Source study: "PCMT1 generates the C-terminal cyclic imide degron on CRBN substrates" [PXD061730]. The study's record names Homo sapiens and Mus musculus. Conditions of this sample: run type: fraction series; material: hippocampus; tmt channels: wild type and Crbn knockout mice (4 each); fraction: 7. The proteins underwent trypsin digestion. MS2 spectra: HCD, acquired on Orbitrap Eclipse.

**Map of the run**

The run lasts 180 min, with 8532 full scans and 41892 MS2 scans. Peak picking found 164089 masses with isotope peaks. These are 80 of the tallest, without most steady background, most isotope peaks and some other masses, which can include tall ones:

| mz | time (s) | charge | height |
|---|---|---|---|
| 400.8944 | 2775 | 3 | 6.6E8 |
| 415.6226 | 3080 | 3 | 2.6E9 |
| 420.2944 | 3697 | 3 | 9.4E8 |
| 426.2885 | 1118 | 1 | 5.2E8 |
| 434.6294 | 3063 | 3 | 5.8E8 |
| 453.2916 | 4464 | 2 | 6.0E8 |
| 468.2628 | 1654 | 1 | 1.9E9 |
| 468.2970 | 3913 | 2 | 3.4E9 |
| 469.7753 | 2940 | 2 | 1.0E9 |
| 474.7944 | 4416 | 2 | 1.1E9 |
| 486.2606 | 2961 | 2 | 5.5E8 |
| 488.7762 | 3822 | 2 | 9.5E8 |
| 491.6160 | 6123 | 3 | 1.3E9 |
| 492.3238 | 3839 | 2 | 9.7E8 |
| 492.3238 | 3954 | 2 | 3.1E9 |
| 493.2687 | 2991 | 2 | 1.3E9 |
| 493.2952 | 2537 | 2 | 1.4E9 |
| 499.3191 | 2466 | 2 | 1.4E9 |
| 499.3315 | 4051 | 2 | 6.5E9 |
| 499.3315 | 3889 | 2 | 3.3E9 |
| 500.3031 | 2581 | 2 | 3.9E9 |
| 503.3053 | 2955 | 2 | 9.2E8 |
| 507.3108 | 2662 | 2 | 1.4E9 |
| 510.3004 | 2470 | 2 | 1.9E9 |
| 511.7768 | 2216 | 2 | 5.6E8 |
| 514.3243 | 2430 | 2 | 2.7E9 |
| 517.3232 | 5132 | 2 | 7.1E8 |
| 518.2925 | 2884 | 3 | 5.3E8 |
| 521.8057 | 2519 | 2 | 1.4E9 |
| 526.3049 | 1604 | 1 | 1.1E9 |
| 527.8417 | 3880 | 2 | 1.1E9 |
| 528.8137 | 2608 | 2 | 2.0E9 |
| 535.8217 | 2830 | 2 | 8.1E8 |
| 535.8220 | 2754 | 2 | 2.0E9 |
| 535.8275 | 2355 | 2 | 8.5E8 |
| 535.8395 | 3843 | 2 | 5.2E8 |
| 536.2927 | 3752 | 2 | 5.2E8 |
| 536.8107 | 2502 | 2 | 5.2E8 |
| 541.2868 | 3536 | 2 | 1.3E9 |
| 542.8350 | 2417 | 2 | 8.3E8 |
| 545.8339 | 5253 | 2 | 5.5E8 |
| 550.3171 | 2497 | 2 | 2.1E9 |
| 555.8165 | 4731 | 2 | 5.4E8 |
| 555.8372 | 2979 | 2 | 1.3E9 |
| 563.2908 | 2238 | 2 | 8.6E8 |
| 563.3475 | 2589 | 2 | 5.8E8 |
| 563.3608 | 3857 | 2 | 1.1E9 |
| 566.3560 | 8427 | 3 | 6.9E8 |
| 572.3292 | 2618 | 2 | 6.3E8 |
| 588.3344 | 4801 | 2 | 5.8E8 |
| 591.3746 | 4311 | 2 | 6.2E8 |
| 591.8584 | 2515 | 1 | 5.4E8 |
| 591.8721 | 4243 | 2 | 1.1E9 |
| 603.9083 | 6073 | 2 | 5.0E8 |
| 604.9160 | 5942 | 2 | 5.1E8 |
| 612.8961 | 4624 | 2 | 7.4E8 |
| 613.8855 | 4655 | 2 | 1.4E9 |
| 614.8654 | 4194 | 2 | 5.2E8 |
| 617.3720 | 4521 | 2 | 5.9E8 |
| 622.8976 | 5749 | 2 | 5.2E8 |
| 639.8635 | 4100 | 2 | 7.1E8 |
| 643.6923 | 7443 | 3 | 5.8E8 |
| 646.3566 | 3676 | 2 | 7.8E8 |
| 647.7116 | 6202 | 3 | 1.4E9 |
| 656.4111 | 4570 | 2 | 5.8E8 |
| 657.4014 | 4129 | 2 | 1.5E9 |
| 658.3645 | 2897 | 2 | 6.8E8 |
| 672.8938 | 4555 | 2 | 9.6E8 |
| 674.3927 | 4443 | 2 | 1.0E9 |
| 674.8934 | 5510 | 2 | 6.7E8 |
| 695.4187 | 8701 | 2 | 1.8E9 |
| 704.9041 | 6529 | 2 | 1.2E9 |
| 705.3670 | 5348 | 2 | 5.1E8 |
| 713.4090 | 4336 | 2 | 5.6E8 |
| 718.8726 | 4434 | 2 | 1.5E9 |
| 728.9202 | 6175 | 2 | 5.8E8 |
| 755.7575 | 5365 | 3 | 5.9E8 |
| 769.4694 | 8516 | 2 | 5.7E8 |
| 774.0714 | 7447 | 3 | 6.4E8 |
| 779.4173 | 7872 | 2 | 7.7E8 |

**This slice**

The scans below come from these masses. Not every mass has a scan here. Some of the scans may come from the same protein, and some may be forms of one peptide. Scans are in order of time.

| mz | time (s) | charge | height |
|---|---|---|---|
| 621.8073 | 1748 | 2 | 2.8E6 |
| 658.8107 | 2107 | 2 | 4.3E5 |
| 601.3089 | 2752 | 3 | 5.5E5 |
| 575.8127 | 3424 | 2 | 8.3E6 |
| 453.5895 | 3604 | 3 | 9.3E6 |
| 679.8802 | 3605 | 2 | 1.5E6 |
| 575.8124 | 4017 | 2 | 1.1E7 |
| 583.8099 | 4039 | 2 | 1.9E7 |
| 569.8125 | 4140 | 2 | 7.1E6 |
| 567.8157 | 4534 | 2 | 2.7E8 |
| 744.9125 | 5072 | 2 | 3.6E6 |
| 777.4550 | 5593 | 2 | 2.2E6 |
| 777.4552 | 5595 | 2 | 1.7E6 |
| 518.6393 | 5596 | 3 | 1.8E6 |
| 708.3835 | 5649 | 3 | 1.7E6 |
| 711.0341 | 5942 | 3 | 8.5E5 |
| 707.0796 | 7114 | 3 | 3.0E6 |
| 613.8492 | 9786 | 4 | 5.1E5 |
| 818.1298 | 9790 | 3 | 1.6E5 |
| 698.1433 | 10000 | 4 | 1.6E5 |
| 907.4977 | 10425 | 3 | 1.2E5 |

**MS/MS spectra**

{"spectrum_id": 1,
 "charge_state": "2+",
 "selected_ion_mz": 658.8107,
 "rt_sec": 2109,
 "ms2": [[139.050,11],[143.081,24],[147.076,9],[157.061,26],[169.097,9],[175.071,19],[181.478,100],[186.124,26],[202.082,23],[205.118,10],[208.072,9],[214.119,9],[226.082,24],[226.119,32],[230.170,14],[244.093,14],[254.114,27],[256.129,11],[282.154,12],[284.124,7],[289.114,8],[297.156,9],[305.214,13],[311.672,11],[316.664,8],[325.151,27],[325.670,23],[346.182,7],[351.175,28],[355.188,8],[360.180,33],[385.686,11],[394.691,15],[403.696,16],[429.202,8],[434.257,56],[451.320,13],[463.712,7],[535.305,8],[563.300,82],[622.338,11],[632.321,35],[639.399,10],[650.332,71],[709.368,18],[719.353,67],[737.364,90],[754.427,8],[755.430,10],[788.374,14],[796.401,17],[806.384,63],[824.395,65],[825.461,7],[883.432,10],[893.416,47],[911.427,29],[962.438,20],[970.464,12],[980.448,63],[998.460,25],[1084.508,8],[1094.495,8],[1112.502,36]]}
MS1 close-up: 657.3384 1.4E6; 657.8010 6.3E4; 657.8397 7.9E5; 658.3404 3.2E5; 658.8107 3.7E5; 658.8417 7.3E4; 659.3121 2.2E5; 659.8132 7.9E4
Interpreted peaks: y2 +VS (205.118), b1 +[+304.2071]-E (434.257), b2 +E (563.300), b3 +S (650.332), b4 +S (737.364), b5 +S (824.395), b6 +S (911.427), b7 +S (998.460), b8 +N (1112.502), b3-18 (632.321), b4-18 (719.353), b5-18 (806.384), b6-18 (893.416), b7-18 (980.448), b8-18 (1094.495), a2 (535.305), a3 (622.338), a4 (709.368), a5 (796.401), a6 (883.432), a7 (970.464), a8 (1084.508), internal-SS-28 (147.076), internal-SS-18 (157.061), internal-SS (175.071), internal-NV-28 (186.124), internal-SN (202.082), internal-NV (214.119), internal-SSN (289.114), cleaved tag (305.214)
Leading candidate: [+304.2071]-EESSSSSNVS 99%
From: Transcription elongation factor A protein 1 (Tcea1, P10711)

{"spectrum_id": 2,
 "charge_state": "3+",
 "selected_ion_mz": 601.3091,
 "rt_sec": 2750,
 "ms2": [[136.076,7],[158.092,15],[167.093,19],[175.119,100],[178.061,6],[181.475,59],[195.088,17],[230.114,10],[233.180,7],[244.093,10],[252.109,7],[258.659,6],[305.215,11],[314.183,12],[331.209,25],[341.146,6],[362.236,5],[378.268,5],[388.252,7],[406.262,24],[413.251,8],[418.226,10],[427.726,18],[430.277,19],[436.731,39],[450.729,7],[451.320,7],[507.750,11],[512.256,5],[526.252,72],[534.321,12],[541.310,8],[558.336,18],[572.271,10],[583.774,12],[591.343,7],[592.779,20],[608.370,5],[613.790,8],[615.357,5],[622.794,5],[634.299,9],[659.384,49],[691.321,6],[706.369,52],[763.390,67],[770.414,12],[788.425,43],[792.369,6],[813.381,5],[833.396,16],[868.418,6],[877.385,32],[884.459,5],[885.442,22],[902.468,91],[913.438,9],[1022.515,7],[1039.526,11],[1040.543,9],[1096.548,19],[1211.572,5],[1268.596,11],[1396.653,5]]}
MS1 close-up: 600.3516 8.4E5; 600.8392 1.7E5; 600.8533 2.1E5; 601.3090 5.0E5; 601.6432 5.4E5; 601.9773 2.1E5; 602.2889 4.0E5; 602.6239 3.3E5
Interpreted peaks: y1 +R (175.119), y3 +GV (331.209), y4 +V (430.277), y5 +Q (558.336), y6 +T (659.384), y7 +E (788.425), y8 +N (902.468), y9 +H (1039.526), y10 +G (1096.548), y11 +D (1211.572), y12 +G (1268.596), y13 +Q (1396.653), b1 +[+304.2071]-T (406.262), b2 +Q (534.321), b3 +G (591.343), b4 +D (706.369), b5 +G (763.390), b6^2+ +H (450.729), b7^2+ +N (507.750), b8^2+ +E (572.271), b9^2+ +T (622.794), y1-17 (158.092), y3-17 (314.183), y4-17 (413.251), y5-17 (541.310), y7-18 (770.414), y8-18 (884.459), y8-17 (885.442), b9-18^2+ (613.790), a1 (378.268), internal-GH-28 (167.093), internal-GH (195.088), internal-TQ (230.114), internal-NE (244.093), internal-HN (252.109), cleaved tag (305.215)
Leading candidate: [+304.2071]-TQGDGHNETQVGVR 99%
From: Leucine-rich repeat and immunoglobulin-like domain-containing nogo receptor-interacting protein 3 (Lingo3, Q6GQU6)

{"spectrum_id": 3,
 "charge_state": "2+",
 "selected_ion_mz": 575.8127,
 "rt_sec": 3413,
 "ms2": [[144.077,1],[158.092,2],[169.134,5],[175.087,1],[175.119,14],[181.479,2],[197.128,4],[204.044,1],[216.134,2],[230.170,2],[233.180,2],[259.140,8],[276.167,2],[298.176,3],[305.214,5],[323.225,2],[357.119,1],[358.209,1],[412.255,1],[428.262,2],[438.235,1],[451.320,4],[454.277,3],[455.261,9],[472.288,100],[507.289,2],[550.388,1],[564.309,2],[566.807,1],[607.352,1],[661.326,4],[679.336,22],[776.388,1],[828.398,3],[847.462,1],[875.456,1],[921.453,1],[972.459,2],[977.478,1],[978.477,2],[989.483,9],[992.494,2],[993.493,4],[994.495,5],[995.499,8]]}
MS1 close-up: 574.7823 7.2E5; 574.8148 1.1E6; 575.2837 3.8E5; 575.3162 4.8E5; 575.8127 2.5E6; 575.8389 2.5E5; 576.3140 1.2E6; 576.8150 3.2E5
Interpreted peaks: y1 +R (175.119), y2 +T (276.167), y4 +PV (472.288), b1 +[+304.2071]-W[+15.9949] (507.289), b2 +G (564.309), b3 +D (679.336), b4 +P (776.388), b5 +V (875.456), y1-17 (158.092), y2-17 (259.140), y3-17 (358.209), y4-18 (454.277), y4-17 (455.261), b3-18 (661.326), a5 (847.462), precursor-18^2+ (566.807), internal-PV-28 (169.134), internal-PV (197.128), internal-PVT (298.176), cleaved tag (305.214)
Leading candidate: [+304.2071]-W[+15.9949]GDPVTR 90%
From: Vesicle-fusing ATPase (Nsf, P46460)

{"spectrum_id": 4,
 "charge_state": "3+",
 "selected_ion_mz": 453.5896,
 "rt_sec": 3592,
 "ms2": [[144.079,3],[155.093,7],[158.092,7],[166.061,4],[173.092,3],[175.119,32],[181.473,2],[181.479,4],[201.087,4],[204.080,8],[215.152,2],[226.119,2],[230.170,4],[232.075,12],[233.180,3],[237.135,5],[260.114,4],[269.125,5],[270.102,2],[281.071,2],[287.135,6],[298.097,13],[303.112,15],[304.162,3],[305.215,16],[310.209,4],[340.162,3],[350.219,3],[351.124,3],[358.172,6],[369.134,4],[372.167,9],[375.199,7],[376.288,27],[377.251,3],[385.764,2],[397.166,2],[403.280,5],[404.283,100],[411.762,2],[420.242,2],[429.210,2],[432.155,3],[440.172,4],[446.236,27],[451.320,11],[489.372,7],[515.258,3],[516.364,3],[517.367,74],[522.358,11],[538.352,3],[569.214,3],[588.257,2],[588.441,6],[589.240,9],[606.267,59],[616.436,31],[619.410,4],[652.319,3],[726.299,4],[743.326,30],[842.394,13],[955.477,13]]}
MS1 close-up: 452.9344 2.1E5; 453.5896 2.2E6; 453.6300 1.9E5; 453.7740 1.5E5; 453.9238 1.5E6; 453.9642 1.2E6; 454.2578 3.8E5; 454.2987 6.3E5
Interpreted peaks: y1 +R (175.119), y2 +E (304.162), y3 +A (375.199), y4 +A (446.236), y5 +C[+57.0215] (606.267), y6 +H (743.326), y6^2+ (372.167), y7 +V (842.394), y8 +I (955.477), b1 +[+304.2071]-V (404.283), b2 +I (517.367), b3 +V (616.436), b4^2+ +H (377.251), y1-17 (158.092), y2-17 (287.135), y3-17 (358.172), y4-17 (429.210), y5-18 (588.257), y5-17 (589.240), y6-17 (726.299), a1 (376.288), a2 (489.372), a3 (588.441), internal-AE-28 (173.092), internal-AE (201.087), internal-C[+57.0215]A-28 (204.080), internal-C[+57.0215]A (232.075), internal-VH (237.135), internal-HC[+57.0215]-28 (270.102), internal-HC[+57.0215] (298.097), internal-C[+57.0215]AA (303.112), internal-IVH (350.219), internal-HC[+57.0215]A (369.134), internal-VHC[+57.0215] (397.166), internal-C[+57.0215]AAE (432.155), internal-HC[+57.0215]AA (440.172), cleaved tag (305.215)
Leading candidate: [+304.2071]-VIVHC[+57.0215]AAER 99%
From: Methionine adenosyltransferase 2 subunit beta (Mat2b, Q99LB6)

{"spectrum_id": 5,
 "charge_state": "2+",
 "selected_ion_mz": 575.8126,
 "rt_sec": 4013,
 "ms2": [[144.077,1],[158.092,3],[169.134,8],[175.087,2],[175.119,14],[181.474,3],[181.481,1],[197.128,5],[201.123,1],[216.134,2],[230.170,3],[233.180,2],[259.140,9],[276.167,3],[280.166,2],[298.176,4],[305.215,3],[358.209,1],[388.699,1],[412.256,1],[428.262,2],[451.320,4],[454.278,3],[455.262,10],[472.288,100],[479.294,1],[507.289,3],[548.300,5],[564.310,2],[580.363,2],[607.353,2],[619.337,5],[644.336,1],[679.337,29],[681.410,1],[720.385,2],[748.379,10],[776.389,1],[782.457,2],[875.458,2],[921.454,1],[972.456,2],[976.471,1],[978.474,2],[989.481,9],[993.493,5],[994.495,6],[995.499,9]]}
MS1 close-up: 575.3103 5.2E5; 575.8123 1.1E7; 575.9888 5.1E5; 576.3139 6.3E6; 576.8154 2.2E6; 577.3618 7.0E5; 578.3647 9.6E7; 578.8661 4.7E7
The same precursor as scan 3, but 10 min later. Shared peaks include that scan's b1, b2, b3, b4, b5, y1, y2 and y4.
Interpreted peaks: y1 +R (175.119), y2 +T (276.167), y4 +PV (472.288), y6 +GD (644.336), b1 +[+304.2071]-W[+15.9949] (507.289), b2 +G (564.310), b3 +D (679.337), b4 +P (776.389), b5 +V (875.458), y1-17 (158.092), y2-17 (259.140), y3-17 (358.209), y4-18 (454.278), y4-17 (455.262), a1 (479.294), internal-PV-28 (169.134), internal-PV (197.128), internal-VT (201.123), internal-PVT-18 (280.166), internal-PVT (298.176), cleaved tag (305.215)
Leading candidate: [+304.2071]-W[+15.9949]GDPVTR 90%
From: Vesicle-fusing ATPase (Nsf, P46460)

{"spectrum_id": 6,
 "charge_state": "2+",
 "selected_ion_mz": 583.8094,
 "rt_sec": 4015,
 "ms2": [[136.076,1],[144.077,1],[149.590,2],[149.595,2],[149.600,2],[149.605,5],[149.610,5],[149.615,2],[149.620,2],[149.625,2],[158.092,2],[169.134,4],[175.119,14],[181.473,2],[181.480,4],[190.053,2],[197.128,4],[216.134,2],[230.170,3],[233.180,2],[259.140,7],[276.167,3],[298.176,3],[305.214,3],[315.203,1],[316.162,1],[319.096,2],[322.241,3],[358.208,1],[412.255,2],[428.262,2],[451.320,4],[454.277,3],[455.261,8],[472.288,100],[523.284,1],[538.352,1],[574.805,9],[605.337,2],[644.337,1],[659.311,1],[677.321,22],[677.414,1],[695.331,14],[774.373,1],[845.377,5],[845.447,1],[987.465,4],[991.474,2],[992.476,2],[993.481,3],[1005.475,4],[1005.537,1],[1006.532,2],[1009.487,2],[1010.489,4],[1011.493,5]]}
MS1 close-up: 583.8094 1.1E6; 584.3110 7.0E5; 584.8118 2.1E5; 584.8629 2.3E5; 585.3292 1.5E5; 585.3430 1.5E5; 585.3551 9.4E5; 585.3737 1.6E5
Against scan 3, the neutral mass is about 15.99 Da heavier. Recurring here: scan 3's y1, y2 and y4. Shifted by that mass: scan 3's b1 to 523.284, b3 to 695.331.
Interpreted peaks: y1 +R (175.119), y2 +T (276.167), y4 +PV (472.288), y6 +GD (644.337), b1 +[+304.2071]-W[+31.9898] (523.284), b3 +GD (695.331), y1-17 (158.092), y2-17 (259.140), y3-17 (358.208), y4-18 (454.277), y4-17 (455.261), b3-18 (677.321), b4-18 (774.373), precursor-18^2+ (574.805), internal-PV-28 (169.134), internal-PV (197.128), internal-PVT (298.176), cleaved tag (305.214)
Leading candidate: [+304.2071]-W[+31.9898]GDPVTR 90%
From: Vesicle-fusing ATPase (Nsf, P46460)

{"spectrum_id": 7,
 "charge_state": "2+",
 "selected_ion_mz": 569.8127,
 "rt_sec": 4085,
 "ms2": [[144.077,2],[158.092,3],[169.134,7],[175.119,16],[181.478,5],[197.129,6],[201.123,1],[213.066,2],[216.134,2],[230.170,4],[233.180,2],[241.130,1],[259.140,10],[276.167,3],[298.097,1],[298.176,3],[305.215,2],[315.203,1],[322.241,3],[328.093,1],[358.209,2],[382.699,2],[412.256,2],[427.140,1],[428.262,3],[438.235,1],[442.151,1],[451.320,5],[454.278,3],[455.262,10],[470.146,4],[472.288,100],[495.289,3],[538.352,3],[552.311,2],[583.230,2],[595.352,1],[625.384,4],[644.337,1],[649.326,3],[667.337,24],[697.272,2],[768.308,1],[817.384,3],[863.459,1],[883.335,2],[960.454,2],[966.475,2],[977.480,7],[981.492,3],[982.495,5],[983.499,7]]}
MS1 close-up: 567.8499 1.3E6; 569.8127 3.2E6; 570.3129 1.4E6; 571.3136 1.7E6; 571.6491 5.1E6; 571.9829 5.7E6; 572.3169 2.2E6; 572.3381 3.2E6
Compared with scan 5, the neutral mass is about 12.00 Da lighter. Shared peaks include scan 5's y1, y2, y4 and y6. Shifted by that mass: scan 5's b1 to 495.289, b2 to 552.311, b3 to 667.337, b5 to 863.459.
Interpreted peaks: y1 +R (175.119), y2 +T (276.167), y4 +PV (472.288), y6 +GD (644.337), b1 +[+304.2071]-W[+3.9949] (495.289), b2 +G (552.311), b3 +D (667.337), b5 +PV (863.459), y1-17 (158.092), y2-17 (259.140), y3-17 (358.209), y4-18 (454.278), y4-17 (455.262), b3-18 (649.326), internal-PV-28 (169.134), internal-PV (197.129), internal-VT (201.123), internal-PVT (298.176), cleaved tag (305.215)
Leading candidate: [+304.2071]-W[+3.9949]GDPVTR 90%
From: Vesicle-fusing ATPase (Nsf, P46460)

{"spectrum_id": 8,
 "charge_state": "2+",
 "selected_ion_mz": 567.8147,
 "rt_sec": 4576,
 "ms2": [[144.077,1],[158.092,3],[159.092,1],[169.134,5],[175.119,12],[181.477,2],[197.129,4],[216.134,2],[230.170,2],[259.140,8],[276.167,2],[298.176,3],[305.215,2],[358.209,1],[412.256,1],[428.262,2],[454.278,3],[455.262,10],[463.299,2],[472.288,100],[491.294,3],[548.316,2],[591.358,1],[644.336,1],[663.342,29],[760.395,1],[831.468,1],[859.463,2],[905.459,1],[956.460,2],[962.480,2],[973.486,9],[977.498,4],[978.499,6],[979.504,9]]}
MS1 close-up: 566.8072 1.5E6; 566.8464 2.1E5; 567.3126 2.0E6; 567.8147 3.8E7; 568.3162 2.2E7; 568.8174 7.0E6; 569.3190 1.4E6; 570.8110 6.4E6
Compared with scan 7, the neutral mass is about 4.00 Da lighter. The peaks in common include that scan's y1, y2, y4 and y6. Shifted by that mass: that scan's b1 to 491.294, b2 to 548.316, b3 to 663.342, b5 to 859.463.
Interpreted peaks: y1 +R (175.119), y2 +T (276.167), y4 +PV (472.288), y6 +GD (644.336), b1 +[+304.2071]-W (491.294), b2 +G (548.316), b3 +D (663.342), b4 +P (760.395), b5 +V (859.463), y1-17 (158.092), y2-17 (259.140), y3-17 (358.209), y4-18 (454.278), y4-17 (455.262), a1 (463.299), a5 (831.468), internal-PV-28 (169.134), internal-PV (197.129), internal-PVT (298.176), immonium W (159.092), cleaved tag (305.215)
Leading candidate: [+304.2071]-WGDPVTR 99%
From: Vesicle-fusing ATPase (Nsf, P46460)

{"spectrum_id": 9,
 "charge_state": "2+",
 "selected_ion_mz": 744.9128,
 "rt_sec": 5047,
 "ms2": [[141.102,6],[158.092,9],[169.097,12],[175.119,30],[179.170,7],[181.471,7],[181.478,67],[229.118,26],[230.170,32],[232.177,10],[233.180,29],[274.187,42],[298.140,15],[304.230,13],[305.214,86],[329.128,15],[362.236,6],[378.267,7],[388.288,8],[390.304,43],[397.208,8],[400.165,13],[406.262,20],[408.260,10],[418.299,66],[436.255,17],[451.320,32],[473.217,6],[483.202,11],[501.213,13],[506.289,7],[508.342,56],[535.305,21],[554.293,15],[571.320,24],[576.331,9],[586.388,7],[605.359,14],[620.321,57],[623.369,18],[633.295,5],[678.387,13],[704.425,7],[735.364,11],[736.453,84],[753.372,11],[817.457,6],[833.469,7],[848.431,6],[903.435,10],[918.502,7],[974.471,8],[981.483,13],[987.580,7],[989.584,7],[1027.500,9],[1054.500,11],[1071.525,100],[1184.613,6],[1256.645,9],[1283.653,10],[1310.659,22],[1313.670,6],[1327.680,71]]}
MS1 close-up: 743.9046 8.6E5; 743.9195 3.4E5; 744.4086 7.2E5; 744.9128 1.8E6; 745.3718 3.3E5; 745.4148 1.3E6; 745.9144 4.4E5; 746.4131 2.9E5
Interpreted peaks: y1 +R (175.119), y2 +V (274.187), y5 +PAE (571.320), y8 +C[+57.0215]AT (903.435), y9 +A (974.471), y10 +P (1071.525), b1 +[+304.2071]-L (418.299), b3 +PA (586.388), b5 +C[+57.0215]A (817.457), b6 +T (918.502), y1-17 (158.092), y5-17 (554.293), y10-17 (1054.500), a1 (390.304), internal-PAE (298.140), internal-PAC[+57.0215] (329.128), internal-PAEV (397.208), internal-PAC[+57.0215]A (400.165), internal-PAC[+57.0215]AT (501.213), cleaved tag (305.214)
Leading candidate: [+304.2071]-LPAC[+57.0215]ATPAEVR 99%
From: Leucine-rich repeat and immunoglobulin-like domain-containing nogo receptor-interacting protein 3 (Lingo3, Q6GQU6)

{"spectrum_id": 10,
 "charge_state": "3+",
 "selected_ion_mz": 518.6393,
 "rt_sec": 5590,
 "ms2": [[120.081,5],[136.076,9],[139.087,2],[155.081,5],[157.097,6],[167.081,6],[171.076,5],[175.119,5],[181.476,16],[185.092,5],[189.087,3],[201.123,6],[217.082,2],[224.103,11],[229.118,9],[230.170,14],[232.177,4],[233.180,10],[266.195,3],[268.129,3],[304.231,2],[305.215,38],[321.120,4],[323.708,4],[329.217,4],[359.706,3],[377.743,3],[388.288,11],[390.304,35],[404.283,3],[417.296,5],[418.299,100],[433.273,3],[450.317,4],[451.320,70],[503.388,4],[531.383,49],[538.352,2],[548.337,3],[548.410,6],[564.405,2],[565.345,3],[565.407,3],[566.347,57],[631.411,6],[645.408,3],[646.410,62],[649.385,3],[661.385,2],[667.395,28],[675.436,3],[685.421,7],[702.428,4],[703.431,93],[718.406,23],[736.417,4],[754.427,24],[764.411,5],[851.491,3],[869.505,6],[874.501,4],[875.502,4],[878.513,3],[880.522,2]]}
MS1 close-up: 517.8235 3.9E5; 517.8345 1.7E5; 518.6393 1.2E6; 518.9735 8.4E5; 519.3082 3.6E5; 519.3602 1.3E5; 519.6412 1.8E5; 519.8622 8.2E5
Interpreted peaks: y1 +K[+304.2071] (451.320), y2 +D (566.347), y3 +T (667.395), y4 +S (754.427), b1 +[+304.2071]-L (418.299), b2 +L (531.383), b3 +D (646.410), b4 +G (703.431), y2-18 (548.337), y3-18 (649.385), y4-18 (736.417), b4-18 (685.421), b6-18 (869.505), a1 (390.304), a2 (503.388), a4 (675.436), internal-GP (155.081), internal-PS-28 (157.097), internal-PS-18 (167.081), internal-ST-18 (171.076), internal-PS (185.092), internal-ST (189.087), internal-LD-28 (201.123), internal-TD (217.082), internal-LD (229.118), cleaved tag (305.215)
Leading candidate: [+304.2071]-LLDGPSTDK[+304.2071] 99%
From: Transcription elongation factor A protein 1 (Tcea1, P10711)

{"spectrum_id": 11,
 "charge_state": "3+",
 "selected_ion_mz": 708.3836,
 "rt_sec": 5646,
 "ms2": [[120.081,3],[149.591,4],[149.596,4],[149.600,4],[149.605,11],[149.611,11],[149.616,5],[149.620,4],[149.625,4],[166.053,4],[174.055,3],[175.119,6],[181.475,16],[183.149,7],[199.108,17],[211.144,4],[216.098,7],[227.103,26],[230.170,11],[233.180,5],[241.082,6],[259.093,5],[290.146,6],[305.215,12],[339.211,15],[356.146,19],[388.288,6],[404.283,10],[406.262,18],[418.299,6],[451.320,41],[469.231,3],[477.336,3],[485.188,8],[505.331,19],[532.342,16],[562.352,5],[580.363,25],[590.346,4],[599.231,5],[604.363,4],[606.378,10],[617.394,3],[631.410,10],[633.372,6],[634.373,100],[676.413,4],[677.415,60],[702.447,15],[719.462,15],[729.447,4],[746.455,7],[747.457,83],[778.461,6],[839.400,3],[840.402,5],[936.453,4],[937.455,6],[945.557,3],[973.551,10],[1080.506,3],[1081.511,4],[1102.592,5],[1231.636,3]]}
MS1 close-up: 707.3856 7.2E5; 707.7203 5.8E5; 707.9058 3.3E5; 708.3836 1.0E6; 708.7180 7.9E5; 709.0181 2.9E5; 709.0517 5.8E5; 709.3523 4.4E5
Interpreted peaks: y1 +K[+304.2071] (451.320), y2 +E (580.363), y3 +P (677.415), y3^2+ (339.211), y4 +T (778.461), b1 +[+304.2071]-T (406.262), b2 +V (505.331), b3 +E (634.373), b4 +L (747.457), b6 +PE (973.551), b7 +E (1102.592), b8 +E (1231.636), y2-18 (562.352), b4-18 (729.447), a2 (477.336), a3 (606.378), a4 (719.462), a6 (945.557), internal-LP-28 (183.149), internal-TP (199.108), internal-LP (211.144), internal-NT (216.098), internal-PE (227.103), internal-EE-18 (241.082), internal-EE (259.093), internal-PEE (356.146), internal-ELPE (469.231), internal-PEEE (485.188), internal-PEEEN (599.231), cleaved tag (305.215)
Leading candidate: [+304.2071]-TVELPEEENTPEK[+304.2071] 99%
From: Neuronal calcium sensor 1 (Ncs1, Q8BNY6)

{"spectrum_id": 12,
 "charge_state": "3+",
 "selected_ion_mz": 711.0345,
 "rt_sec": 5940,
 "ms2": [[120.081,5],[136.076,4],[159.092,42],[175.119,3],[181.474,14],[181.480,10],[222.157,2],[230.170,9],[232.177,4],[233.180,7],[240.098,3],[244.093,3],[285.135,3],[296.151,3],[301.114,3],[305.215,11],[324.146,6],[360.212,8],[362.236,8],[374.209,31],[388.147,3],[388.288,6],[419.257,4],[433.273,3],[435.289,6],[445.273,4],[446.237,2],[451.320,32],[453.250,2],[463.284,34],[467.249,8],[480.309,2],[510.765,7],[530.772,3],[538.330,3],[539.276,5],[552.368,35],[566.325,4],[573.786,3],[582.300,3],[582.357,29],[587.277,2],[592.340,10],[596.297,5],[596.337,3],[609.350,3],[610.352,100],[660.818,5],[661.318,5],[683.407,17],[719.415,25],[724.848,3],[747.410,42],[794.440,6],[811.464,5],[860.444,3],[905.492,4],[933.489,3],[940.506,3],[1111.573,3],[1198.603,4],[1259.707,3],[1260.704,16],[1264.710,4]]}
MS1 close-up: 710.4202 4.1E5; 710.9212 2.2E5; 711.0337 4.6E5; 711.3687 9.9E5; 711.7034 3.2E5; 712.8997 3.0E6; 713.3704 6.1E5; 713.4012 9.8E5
Interpreted peaks: y1 +K[+304.2071] (451.320), y2 +T (552.368), y3 +M (683.407), y4 +Q (811.464), y5 +E (940.506), y7 +GN (1111.573), y8 +S (1198.603), b1 +[+304.2071]-G (362.236), b2 +T (463.284), b3 +F (610.352), b4 +H (747.410), b4^2+ (374.209), b5 +W (933.489), b5^2+ (467.249), b6^2+ +S (510.765), b7^2+ +G (539.276), b8^2+ +N (596.297), b9^2+ +E (660.818), b10^2+ +Q (724.848), y4-17 (794.440), b2-18 (445.273), b3-18 (592.340), a2 (435.289), a3 (582.357), a4 (719.415), a5 (905.492), internal-NE (244.093), internal-FH (285.135), internal-HW-28 (296.151), internal-GNE (301.114), internal-HW (324.146), internal-SGNE (388.147), immonium F (120.081), immonium W (159.092), cleaved tag (305.215), b9^2+ isotope (661.318)
Leading candidate: [+304.2071]-GTFHWSGNEQMTK[+304.2071] 99%
From: Methionine adenosyltransferase 2 subunit beta (Mat2b, Q99LB6)

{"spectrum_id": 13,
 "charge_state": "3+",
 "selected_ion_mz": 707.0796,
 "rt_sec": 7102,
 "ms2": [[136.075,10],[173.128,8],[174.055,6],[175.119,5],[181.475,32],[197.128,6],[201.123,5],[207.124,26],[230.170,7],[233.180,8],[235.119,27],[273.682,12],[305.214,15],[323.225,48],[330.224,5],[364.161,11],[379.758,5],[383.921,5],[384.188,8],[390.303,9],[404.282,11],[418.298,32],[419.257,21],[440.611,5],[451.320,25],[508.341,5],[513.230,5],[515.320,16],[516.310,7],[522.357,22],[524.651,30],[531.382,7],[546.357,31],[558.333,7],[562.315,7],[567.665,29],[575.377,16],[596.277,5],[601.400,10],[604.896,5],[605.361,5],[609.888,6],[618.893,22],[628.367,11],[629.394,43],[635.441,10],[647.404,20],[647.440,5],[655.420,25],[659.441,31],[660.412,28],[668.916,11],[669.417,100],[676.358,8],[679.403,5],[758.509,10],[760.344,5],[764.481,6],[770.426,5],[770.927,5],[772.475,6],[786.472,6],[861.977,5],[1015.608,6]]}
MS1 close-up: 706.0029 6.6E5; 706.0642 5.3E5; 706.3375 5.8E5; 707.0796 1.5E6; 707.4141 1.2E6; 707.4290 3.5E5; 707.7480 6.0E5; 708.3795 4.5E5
Interpreted peaks: y1 +K[+304.2071] (451.320), y2 +A (522.357), y3 +I (635.441), y4 +E (764.481), y13^3+ (567.665), b1 +[+304.2071]-N (419.257), b2 +P (516.310), b3 +L (629.394), a3 (601.400), cleaved tag (305.214)
Leading candidate: [+304.2071]-NPLPTGQEITEIAK[+304.2071] 99%
From: POU domain, class 6, transcription factor 1 (Pou6f1, Q07916)

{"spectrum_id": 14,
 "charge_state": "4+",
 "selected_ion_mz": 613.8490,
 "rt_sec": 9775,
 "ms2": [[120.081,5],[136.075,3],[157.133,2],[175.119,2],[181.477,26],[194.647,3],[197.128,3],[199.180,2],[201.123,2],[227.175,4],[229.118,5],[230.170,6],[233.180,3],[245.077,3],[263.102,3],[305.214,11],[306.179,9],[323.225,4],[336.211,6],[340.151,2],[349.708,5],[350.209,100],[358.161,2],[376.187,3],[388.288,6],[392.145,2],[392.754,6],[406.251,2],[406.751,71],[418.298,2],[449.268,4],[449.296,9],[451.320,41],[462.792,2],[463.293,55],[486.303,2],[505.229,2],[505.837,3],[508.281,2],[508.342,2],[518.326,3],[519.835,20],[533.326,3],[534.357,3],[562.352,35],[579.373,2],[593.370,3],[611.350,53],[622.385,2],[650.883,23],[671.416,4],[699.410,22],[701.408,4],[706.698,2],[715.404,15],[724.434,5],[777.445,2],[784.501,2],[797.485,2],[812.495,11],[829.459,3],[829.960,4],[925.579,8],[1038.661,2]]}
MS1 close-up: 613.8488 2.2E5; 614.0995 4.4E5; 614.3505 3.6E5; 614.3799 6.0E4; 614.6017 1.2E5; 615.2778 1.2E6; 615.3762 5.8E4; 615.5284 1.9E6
Interpreted peaks: y1 +K[+304.2071] (451.320), y2 +C[+57.0215] (611.350), y2^2+ (306.179), y3 +I (724.434), b2 +[+304.2071]-SG (449.268), b3 +L (562.352), b4 +H (699.410), b4^2+ (350.209), b5 +I (812.495), b5^2+ (406.751), b6 +I (925.579), b6^2+ (463.293), b7 +I (1038.661), b7^2+ (519.835), b8^2+ +F (593.370), b9^2+ +D (650.883), b10^2+ +E (715.404), b12^2+ +ID (829.459), a3 (534.357), a4 (671.416), a5 (784.501), internal-II-28 (199.180), internal-ID-28 (201.123), internal-II (227.175), internal-ID (229.118), internal-DE (245.077), internal-FD (263.102), internal-DEI-18 (340.151), internal-DEI (358.161), internal-IFD (376.187), internal-FDE (392.145), internal-IFDE (505.229), immonium F (120.081), cleaved tag (305.214), b12^2+ isotope (829.960)
Leading candidate: [+304.2071]-SGLHIIIFDEIDAIC[+57.0215]K[+304.2071] 99%
From: Vesicle-fusing ATPase (Nsf, P46460)

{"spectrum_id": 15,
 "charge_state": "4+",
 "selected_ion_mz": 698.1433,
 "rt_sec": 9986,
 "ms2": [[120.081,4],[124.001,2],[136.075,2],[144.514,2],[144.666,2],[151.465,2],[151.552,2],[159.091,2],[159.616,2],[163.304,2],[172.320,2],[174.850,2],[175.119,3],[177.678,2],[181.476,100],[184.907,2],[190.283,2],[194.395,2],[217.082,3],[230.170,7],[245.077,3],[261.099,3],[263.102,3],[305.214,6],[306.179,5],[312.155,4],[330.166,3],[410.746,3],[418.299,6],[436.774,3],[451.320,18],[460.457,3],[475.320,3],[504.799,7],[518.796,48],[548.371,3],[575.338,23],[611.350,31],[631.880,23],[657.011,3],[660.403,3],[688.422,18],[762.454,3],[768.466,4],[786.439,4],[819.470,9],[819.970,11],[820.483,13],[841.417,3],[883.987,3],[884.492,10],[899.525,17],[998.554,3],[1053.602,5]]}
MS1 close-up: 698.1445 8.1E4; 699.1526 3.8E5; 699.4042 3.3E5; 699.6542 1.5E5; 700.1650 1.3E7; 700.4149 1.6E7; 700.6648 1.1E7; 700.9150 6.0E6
Against scan 14, the neutral mass is about 337.18 Da heavier. The peaks in common include scan 14's y1, y2 and y2^2+. Shifted by that mass, divided by the ion's charge: scan 14's b2 to 786.439 (b6 here), b3 to 899.525 (b7 here), b4^2+ to 518.796 (b8^2+ here), b5^2+ to 575.338 (b9^2+ here), b6^2+ to 631.880 (b10^2+ here).
Interpreted peaks: y1 +K[+304.2071] (451.320), y2 +C[+57.0215] (611.350), y2^2+ (306.179), b1 +[+304.2071]-L (418.299), b2 +G (475.320), b4 +AN (660.403), b6 +S[-18.0106]G (786.439), b7 +L (899.525), b8^2+ +H (518.796), b9^2+ +I (575.338), b10^2+ +I (631.880), b11^2+ +I (688.422), b13^2+ +FD (819.470), b14^2+ +E (883.987), internal-DE-28 (217.082), internal-DE (245.077), internal-FD (263.102), immonium F (120.081), cleaved tag (305.214), b13^2+ isotope (819.970)
Leading candidate: [+304.2071]-LGANS[-18.0106]GLHIIIFDEIDAIC[+57.0215]K[+304.2071] 85% or something unlisted 15%
From: Vesicle-fusing ATPase (Nsf, P46460)

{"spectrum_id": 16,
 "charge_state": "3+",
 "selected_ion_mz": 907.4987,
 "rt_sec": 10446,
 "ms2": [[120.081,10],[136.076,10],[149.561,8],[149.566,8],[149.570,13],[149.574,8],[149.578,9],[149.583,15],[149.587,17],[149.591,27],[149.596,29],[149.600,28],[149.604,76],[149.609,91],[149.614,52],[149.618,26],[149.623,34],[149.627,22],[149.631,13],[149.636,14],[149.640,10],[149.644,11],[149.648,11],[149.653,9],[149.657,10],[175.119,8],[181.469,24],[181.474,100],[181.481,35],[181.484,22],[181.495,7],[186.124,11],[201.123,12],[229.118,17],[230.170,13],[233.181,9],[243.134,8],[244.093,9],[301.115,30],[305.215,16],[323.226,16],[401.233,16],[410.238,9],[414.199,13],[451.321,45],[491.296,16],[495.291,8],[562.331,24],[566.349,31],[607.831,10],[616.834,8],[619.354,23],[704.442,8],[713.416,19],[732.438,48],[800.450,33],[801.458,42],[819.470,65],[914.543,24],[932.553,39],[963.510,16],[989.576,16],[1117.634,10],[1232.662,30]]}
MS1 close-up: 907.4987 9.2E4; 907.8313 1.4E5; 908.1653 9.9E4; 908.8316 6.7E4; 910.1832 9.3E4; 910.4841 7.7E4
Interpreted peaks: y1 +K[+304.2071] (451.321), y2 +D (566.349), y3 +F (713.416), y4 +S (800.450), y5 +Y (963.510), b1 +[+304.2071]-W (491.296), b2 +A (562.331), b3 +G (619.354), b4 +L (732.438), b5 +S (819.470), b6 +I (932.553), b7 +G (989.576), b8 +Q (1117.634), b9 +D (1232.662), b5-18 (801.458), b6-18 (914.543), a4 (704.442), internal-GQD (301.115), internal-IGQD (414.199), immonium F (120.081), immonium Y (136.076), cleaved tag (305.215)
Leading candidate: [+304.2071]-WAGLSIGQDIEVALYSFDK[+304.2071] 99%
From: Vesicle-fusing ATPase (Nsf, P46460)

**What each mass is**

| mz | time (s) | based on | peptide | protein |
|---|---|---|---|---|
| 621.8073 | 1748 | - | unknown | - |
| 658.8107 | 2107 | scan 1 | [+304.2071]-EESSSSSNVS | Tcea1 |
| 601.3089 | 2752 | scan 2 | [+304.2071]-TQGDGHNETQVGVR | Lingo3 |
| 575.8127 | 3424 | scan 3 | [+304.2071]-W[+15.9949]GDPVTR | Nsf |
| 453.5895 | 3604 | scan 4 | [+304.2071]-VIVHC[+57.0215]AAER | Mat2b |
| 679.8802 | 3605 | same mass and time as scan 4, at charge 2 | [+304.2071]-VIVHC[+57.0215]AAER | Mat2b |
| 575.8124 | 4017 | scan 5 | [+304.2071]-W[+15.9949]GDPVTR | Nsf |
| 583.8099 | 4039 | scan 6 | [+304.2071]-W[+31.9898]GDPVTR | Nsf |
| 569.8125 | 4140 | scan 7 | [+304.2071]-W[+3.9949]GDPVTR | Nsf |
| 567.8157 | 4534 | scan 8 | [+304.2071]-WGDPVTR | Nsf |
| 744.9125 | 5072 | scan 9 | [+304.2071]-LPAC[+57.0215]ATPAEVR | Lingo3 |
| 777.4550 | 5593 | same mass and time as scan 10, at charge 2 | [+304.2071]-LLDGPSTDK[+304.2071] | Tcea1 |
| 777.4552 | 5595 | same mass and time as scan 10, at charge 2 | [+304.2071]-LLDGPSTDK[+304.2071] | Tcea1 |
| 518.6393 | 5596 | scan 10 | [+304.2071]-LLDGPSTDK[+304.2071] | Tcea1 |
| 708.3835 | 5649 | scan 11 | [+304.2071]-TVELPEEENTPEK[+304.2071] | Ncs1 |
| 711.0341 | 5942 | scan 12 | [+304.2071]-GTFHWSGNEQMTK[+304.2071] | Mat2b |
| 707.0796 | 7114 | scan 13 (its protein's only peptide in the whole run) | [+304.2071]-NPLPTGQEITEIAK[+304.2071] | Pou6f1 (rests on one peptide) |
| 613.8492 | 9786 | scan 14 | [+304.2071]-SGLHIIIFDEIDAIC[+57.0215]K[+304.2071] | Nsf |
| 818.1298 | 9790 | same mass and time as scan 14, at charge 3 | [+304.2071]-SGLHIIIFDEIDAIC[+57.0215]K[+304.2071] | Nsf |
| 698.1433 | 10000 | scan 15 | [+304.2071]-LGANS[-18.0106]GLHIIIFDEIDAIC[+57.0215]K[+304.2071] | Nsf |
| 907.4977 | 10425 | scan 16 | [+304.2071]-WAGLSIGQDIEVALYSFDK[+304.2071] | Nsf |

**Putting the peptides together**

- Scans 1 and 10: 2 peptides of Transcription elongation factor A protein 1 (Tcea1, P10711). These scans cover residues 76-84 and 105-114 of its 301 residues.
- Scans 2 and 9: 2 peptides of Leucine-rich repeat and immunoglobulin-like domain-containing nogo receptor-interacting protein 3 (Lingo3, Q6GQU6). These scans cover residues 375-385 and 503-516 of its 589 residues.
- Scans 3, 5, 6, 7, 8, 14, 15 and 16: 4 peptides of Vesicle-fusing ATPase (Nsf, P46460). These scans cover residues 69-87, 316-335 and 510-516 of its 744 residues.
- Scans 4 and 12: 2 peptides of Methionine adenosyltransferase 2 subunit beta (Mat2b, Q99LB6). These scans cover residues 89-97 and 246-258 of its 334 residues.